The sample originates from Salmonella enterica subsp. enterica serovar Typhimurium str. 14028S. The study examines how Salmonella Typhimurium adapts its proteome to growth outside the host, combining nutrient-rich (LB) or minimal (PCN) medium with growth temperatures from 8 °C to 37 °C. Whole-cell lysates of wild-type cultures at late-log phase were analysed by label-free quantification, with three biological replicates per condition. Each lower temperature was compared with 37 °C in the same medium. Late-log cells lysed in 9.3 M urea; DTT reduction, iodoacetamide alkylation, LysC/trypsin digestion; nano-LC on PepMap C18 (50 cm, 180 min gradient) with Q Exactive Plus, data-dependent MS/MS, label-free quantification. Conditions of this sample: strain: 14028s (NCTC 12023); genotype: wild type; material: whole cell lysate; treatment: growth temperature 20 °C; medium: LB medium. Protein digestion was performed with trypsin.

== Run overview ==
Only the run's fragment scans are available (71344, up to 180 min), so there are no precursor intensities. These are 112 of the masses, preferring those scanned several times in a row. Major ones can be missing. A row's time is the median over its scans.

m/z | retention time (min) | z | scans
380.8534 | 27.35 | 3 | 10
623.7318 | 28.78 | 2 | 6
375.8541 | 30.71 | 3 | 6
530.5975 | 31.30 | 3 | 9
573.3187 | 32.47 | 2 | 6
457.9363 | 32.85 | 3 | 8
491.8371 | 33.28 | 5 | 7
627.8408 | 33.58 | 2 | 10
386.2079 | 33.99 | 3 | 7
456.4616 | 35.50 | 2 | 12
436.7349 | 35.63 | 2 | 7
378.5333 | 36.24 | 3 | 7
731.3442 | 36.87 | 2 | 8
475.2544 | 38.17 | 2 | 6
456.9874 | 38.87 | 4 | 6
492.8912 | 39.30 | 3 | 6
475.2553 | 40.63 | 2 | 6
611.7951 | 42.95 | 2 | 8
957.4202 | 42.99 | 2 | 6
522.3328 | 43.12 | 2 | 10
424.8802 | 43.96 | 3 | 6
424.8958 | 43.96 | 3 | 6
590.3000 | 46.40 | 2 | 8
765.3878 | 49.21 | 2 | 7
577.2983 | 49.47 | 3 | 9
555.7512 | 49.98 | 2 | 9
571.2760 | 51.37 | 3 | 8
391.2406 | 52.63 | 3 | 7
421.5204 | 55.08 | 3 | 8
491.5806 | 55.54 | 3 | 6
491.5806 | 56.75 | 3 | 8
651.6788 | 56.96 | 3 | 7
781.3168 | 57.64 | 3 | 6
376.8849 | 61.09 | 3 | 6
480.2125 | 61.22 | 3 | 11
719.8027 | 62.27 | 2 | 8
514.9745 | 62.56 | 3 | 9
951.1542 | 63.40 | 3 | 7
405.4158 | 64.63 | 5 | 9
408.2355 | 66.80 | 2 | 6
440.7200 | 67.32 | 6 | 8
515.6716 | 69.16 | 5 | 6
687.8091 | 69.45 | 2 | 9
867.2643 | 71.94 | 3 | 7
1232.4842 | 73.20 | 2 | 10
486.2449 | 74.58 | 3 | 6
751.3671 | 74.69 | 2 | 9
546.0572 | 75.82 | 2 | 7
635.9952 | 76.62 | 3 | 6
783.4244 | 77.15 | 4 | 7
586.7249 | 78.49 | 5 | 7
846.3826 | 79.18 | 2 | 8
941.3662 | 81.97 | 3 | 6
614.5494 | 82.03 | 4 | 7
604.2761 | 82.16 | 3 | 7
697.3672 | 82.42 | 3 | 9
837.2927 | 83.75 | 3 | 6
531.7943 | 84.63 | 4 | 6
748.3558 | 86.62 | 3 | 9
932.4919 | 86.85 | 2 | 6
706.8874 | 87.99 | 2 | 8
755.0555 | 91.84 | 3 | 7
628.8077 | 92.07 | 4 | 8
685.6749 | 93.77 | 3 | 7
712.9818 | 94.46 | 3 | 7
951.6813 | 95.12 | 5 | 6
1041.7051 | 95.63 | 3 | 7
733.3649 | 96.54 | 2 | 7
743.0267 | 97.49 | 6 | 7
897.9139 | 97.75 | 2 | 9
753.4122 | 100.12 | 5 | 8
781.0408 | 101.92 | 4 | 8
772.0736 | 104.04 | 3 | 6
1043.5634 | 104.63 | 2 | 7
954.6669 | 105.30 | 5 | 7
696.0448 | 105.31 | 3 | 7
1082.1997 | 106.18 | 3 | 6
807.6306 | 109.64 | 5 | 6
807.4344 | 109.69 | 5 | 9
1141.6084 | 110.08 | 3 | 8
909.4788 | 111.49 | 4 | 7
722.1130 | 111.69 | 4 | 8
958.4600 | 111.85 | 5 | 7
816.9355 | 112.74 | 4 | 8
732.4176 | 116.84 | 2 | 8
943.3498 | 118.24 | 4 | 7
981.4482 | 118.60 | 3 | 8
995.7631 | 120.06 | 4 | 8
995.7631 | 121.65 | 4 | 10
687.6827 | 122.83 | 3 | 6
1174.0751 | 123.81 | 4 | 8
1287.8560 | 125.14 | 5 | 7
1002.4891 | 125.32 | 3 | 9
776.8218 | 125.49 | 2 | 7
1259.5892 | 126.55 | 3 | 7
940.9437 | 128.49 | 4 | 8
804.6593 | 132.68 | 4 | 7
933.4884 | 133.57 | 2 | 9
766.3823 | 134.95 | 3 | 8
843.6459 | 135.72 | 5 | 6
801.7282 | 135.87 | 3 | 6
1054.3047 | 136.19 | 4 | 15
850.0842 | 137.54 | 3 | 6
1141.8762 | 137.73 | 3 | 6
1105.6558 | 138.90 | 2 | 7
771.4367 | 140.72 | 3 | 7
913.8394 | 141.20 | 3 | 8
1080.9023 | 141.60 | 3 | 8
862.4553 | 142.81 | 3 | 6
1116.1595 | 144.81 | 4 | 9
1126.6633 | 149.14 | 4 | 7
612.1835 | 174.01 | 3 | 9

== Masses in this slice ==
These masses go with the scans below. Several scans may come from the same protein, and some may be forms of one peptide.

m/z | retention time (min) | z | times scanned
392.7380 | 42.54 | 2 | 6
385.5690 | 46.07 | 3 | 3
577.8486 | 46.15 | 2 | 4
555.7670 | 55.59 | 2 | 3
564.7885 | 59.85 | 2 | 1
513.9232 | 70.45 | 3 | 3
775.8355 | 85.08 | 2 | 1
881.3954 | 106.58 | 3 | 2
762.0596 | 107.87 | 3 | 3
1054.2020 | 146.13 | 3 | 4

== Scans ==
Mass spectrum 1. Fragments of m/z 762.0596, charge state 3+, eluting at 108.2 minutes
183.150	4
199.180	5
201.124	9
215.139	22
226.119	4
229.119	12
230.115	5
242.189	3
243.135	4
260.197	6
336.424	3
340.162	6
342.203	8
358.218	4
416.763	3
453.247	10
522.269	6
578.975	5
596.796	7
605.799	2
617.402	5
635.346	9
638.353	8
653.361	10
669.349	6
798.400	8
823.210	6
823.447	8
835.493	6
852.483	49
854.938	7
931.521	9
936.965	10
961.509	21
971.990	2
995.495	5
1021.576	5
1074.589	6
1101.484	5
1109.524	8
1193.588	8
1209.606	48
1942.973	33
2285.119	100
Labelled peaks: y11 = 1209.606, y12(2+) = 669.349, y14(2+) = 798.400, y15(2+) = 854.938, y17 = 1942.973, y17(2+) = 971.990, b2 = 229.119, b3 = 342.203, y11-17(2+) = 596.796, a2 = 201.124
Match: DLIAYLEEKPDMAEHLAAVR, probability 90%
Source protein: Orotate phosphoribosyltransferase (pyrE, P08870)

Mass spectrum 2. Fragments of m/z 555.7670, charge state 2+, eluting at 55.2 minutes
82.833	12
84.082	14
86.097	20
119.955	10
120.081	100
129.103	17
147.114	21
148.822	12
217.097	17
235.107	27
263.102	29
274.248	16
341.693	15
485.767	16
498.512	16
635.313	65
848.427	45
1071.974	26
Labelled peaks: y1 = 147.114, y6 = 635.313, y8 = 848.427, b2 = 263.102, y1-18 = 129.103, a2 = 235.107, K-17 immonium = 84.082, F immonium = 120.081
Match: FDNVMNTAAK, probability 90%
Source protein: Glucose-1-phosphatase (agp, O33921)

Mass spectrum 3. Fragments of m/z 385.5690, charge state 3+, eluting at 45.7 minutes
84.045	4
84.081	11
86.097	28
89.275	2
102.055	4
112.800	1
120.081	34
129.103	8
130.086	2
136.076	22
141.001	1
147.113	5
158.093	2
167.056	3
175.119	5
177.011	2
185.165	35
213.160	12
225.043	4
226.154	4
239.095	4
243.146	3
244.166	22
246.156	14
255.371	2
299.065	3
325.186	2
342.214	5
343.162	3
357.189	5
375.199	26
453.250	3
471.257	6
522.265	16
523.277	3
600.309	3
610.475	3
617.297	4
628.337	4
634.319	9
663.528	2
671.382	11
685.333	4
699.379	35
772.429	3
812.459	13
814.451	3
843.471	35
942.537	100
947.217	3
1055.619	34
Labelled peaks: y1 = 147.113, y2 = 244.166, y7 = 772.429, y8 = 843.471, y9 = 942.537, y10 = 1055.619, b2 = 213.160, y1-18 = 129.103, y1-17 = 130.086, y2-18 = 226.154, a2 = 185.165, K-17 immonium = 84.081, L/I immonium = 86.097
Match: VLVADRVSAPK, probability 99%
Source protein: Glucose-1-phosphatase (agp, O33921)
Probably mixed in: KNVEYFEAR [z=3] - y1 = 175.119, b2 = 243.146, y2 = 246.156, b3 = 342.214, y3 = 375.199, b4 = 471.257, y4 = 522.265, b5 = 634.319, y5 = 685.333

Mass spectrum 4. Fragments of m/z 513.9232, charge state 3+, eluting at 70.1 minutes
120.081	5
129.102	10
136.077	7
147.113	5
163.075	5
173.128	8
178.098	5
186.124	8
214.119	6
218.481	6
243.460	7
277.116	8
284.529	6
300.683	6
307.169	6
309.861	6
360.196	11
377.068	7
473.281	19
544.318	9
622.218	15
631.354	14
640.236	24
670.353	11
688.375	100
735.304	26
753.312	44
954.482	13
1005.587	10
Labelled peaks: y3 = 360.196, y4 = 473.281, y5 = 544.318, y6 = 631.354, y7 = 688.375, b7 = 640.236, b8 = 753.312, y6-18(2+) = 307.169, y7-18 = 670.353, b7-18 = 622.218, b8-18 = 735.304
Match: DHGEGGSLVGSALQGR, probability 90%
Source protein: Orotate phosphoribosyltransferase (pyrE, P08870)

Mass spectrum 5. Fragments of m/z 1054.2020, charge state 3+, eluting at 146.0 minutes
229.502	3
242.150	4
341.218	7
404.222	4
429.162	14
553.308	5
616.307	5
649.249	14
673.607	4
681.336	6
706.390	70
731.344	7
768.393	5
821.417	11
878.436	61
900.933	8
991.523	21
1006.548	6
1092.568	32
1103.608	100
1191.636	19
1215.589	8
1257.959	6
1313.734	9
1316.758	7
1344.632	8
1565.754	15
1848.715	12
Labelled peaks: y6 = 706.390, y7 = 821.417, y8 = 878.436, y9 = 991.523, y10 = 1092.568, y11 = 1191.636, b2 = 242.150, b3 = 341.218, b14 = 1565.754, b5-17 = 616.307, b11-17 = 1215.589, b12-17 = 1344.632
Match: QLVYEGLDSLNEFGYAAVVTLGDPALYSR, probability 90%
Source protein: Uncharacterized N-acetyltransferase YhbS (yhbS, A0A0F6B756)

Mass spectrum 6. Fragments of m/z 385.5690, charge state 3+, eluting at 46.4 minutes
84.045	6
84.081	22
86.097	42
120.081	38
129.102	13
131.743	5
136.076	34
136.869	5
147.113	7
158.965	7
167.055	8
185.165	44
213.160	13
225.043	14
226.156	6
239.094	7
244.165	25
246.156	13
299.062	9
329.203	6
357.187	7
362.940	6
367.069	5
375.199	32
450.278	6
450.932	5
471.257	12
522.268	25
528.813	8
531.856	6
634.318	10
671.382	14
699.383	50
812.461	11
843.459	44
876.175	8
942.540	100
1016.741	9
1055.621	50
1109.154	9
The same precursor as scan 3. The peaks in common include scan 3's b2, y1, y2, y8, y9 and y10.
Labelled peaks: y1 = 147.113, y2 = 244.165, y6(2+) = 329.203, y8 = 843.459, y9 = 942.540, y10 = 1055.621, b2 = 213.160, y1-18 = 129.102, y2-18 = 226.156, a2 = 185.165, K-17 immonium = 84.081, L/I immonium = 86.097
Match: VLVADRVSAPK, probability 99%
Source protein: Glucose-1-phosphatase (agp, O33921)
Probably mixed in: KNVEYFEAR [z=3] - y2 = 246.156, y3 = 375.199, b4 = 471.257, y4 = 522.268, b5 = 634.318

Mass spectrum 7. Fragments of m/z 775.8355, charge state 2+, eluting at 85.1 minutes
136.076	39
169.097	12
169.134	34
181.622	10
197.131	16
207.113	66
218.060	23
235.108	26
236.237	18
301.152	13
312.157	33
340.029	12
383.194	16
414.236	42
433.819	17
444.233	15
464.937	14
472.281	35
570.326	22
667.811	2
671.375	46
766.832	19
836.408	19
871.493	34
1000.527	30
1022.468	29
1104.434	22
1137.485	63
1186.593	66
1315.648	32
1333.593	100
Labelled peaks: y4 = 472.281, y7 = 836.408, y9 = 1022.468, y10 = 1137.485, y12 = 1333.593, b2 = 218.060, precursor-18(2+) = 766.832, internal-PVD = 312.157, internal-PVDA = 383.194
Match: GC[Carbamidomethyl]PVDAN[Deamidated]GFC[Carbamidomethyl]PLDK, probability 85%
Source protein: Glucose-1-phosphatase (agp, O33921)

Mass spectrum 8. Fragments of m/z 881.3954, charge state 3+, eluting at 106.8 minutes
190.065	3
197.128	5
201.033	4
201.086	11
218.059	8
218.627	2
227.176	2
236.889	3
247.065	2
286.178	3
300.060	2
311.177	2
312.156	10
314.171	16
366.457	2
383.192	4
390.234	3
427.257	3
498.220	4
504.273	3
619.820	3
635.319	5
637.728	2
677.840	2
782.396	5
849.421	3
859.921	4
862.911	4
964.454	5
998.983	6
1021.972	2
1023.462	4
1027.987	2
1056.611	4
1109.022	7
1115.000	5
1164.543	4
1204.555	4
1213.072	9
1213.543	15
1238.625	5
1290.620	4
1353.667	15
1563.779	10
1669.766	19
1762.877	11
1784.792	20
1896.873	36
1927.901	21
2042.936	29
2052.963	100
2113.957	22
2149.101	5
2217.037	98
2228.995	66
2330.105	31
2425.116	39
Against scan 7, this peptide measures about 1091.51 Da heavier. Recurring here: that scan's b2. Moved by the same mass: that scan's y4 to 1563.779 (y14 here), y7 to 1927.901 (y17 here), y9 to 2113.957 (y19 here), y10 to 2228.995 (y20 here), y12 to 2425.116 (y22 here).
Labelled peaks: y4 = 390.234, y5 = 504.273, y6 = 635.319, y11 = 1238.625, y11(2+) = 619.820, y12 = 1353.667, y14 = 1563.779, y14(2+) = 782.396, y17 = 1927.901, y17(2+) = 964.454, y18 = 2042.936, y18(2+) = 1021.972, y19 = 2113.957, y20 = 2228.995, y20(2+) = 1115.000, y21(2+) = 1164.543, y22 = 2425.116, y22(2+) = 1213.072, b2 = 218.059, y22-17(2+) = 1204.555, a2 = 190.065, internal-PVD = 312.156, internal-PVDA = 383.192, internal-PVDAN[Deamidated] = 498.220
Match: GC[Carbamidomethyl]PVDAN[Deamidated]GFC[Carbamidomethyl]PLDKFDNVMNTAAK, probability 98%
Source protein: Glucose-1-phosphatase (agp, O33921)

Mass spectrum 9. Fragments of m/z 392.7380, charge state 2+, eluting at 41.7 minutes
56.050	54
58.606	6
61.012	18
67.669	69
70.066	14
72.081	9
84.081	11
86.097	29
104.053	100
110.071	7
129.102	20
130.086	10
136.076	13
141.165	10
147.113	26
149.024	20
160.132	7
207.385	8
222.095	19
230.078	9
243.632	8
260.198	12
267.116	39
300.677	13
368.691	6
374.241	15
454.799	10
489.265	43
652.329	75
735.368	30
Labelled peaks: y1 = 147.113, y2 = 260.198, y3 = 374.241, y1-18 = 129.102, y1-17 = 130.086, P immonium = 70.066, K-17 immonium = 84.081, L/I immonium = 86.097
Match: KNAPNLK, probability 45% or KNAPNIK, probability 45%
I/L variants: identical fragment masses.
Source protein: DUF927 domain-containing protein (FRN22_18225, A0A3U4YEV1)

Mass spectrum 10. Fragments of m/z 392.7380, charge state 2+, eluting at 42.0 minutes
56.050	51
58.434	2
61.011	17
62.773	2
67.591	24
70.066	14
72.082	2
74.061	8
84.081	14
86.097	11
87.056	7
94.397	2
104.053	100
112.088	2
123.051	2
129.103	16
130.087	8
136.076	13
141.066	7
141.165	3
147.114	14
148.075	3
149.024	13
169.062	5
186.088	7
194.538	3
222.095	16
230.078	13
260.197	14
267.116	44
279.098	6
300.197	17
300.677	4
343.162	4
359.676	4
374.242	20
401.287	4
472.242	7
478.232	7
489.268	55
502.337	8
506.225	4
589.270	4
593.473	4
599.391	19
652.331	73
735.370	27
Labelled peaks: -
Match: unassigned

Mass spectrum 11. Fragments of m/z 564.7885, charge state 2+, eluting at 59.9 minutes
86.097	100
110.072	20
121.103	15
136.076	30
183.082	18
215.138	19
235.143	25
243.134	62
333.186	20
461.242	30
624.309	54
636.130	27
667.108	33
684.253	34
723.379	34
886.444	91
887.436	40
Labelled peaks: y3 = 333.186, y4 = 461.242, y5 = 624.309, y6 = 723.379, y7 = 886.444, b2 = 243.134, a2 = 215.138, L/I immonium = 86.097, Y immonium = 136.076
Match: IEYVYQSAR, probability 99%
Source protein: Glucose-1-phosphatase (agp, O33921)

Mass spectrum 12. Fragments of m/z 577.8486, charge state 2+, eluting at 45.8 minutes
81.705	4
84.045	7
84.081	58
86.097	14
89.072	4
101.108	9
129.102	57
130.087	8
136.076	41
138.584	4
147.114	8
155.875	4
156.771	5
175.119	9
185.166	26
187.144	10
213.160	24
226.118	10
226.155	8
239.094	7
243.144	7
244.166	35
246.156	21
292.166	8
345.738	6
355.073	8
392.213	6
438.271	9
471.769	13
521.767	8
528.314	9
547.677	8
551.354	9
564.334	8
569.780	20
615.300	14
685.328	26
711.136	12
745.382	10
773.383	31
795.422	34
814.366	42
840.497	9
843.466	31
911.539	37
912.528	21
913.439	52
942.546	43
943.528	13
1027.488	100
The same neutral mass as scan 3, in a different charge state and at about the same time. Shared peaks include that scan's b2, y1, y2, y8 and y9.
Labelled peaks: y1 = 147.114, y2 = 244.166, y8 = 843.466, y9 = 942.546, y9(2+) = 471.769, y10(2+) = 528.314, b2 = 213.160, b8 = 840.497, b9 = 911.539, y1-18 = 129.102, y1-17 = 130.087, y2-18 = 226.155, a2 = 185.166, K-17 immonium = 84.081, L/I immonium = 86.097, K immonium = 101.108
Match: VLVADRVSAPK, probability 99%
Source protein: Glucose-1-phosphatase (agp, O33921)

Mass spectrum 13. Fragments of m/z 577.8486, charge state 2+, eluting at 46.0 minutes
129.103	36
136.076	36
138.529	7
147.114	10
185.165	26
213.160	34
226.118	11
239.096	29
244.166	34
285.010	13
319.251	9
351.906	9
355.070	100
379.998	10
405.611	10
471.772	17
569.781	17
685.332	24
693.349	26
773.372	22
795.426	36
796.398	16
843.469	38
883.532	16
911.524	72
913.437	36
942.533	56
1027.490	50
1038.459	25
Same precursor as scan 12 and at about the same time. The peaks in common include that scan's b2, b9, y1, y2, y8, y9 and y9(2+).
Labelled peaks: y1 = 147.114, y2 = 244.166, y8 = 843.469, y9 = 942.533, y9(2+) = 471.772, b2 = 213.160, b9 = 911.524, y1-18 = 129.103, a2 = 185.165, a9 = 883.532
Match: VLVADRVSAPK, probability 90%
Source protein: Glucose-1-phosphatase (agp, O33921)

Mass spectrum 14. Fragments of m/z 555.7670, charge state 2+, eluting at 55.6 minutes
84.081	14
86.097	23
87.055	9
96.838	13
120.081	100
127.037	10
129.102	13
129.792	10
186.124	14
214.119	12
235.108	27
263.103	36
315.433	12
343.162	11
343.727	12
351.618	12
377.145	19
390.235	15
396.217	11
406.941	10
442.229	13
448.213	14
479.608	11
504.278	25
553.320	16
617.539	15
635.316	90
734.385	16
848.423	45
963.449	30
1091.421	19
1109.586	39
Same precursor as scan 2 and at about the same time. The peaks in common include that scan's b2, y6 and y8.
Labelled peaks: y4 = 390.235, y5 = 504.278, y6 = 635.316, y7 = 734.385, y8 = 848.423, y9 = 963.449, b2 = 263.103, b3 = 377.145, y1-18 = 129.102, a2 = 235.108, internal-NV-28 = 186.124, internal-NV = 214.119, K-17 immonium = 84.081, N immonium = 87.055, F immonium = 120.081
Match: FDNVMNTAAK, probability 99%
Source protein: Glucose-1-phosphatase (agp, O33921)

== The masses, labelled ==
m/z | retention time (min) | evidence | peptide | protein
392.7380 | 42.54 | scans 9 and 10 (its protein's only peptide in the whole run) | KNAPNLK (I or L uncertain) | DUF927 domain-containing protein (A0A3U4YEV1) (rests on one peptide)
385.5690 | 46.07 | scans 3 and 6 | VLVADRVSAPK | agp
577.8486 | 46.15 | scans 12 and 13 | VLVADRVSAPK | agp
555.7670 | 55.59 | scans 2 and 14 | FDNVMNTAAK | agp
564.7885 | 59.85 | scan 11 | IEYVYQSAR | agp
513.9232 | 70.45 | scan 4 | DHGEGGSLVGSALQGR | pyrE
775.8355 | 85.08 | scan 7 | GC[Carbamidomethyl]PVDAN[Deamidated]GFC[Carbamidomethyl]PLDK | agp
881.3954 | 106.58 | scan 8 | GC[Carbamidomethyl]PVDAN[Deamidated]GFC[Carbamidomethyl]PLDKFDNVMNTAAK | agp
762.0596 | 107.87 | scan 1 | DLIAYLEEKPDMAEHLAAVR | pyrE
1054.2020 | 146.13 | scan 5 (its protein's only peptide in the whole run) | QLVYEGLDSLNEFGYAAVVTLGDPALYSR | yhbS (rests on one peptide)

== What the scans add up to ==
- Scans 1 and 4: 2 peptides of Orotate phosphoribosyltransferase (pyrE, P08870). These scans cover residues 104-119 and 186-205 of its 213 residues.
- Scans 2, 3, 6, 7, 8, 11, 12, 13 and 14: 5 peptides of Glucose-1-phosphatase (agp, O33921). These scans cover residues 294-304, 359-367 and 390-413 of its 413 residues.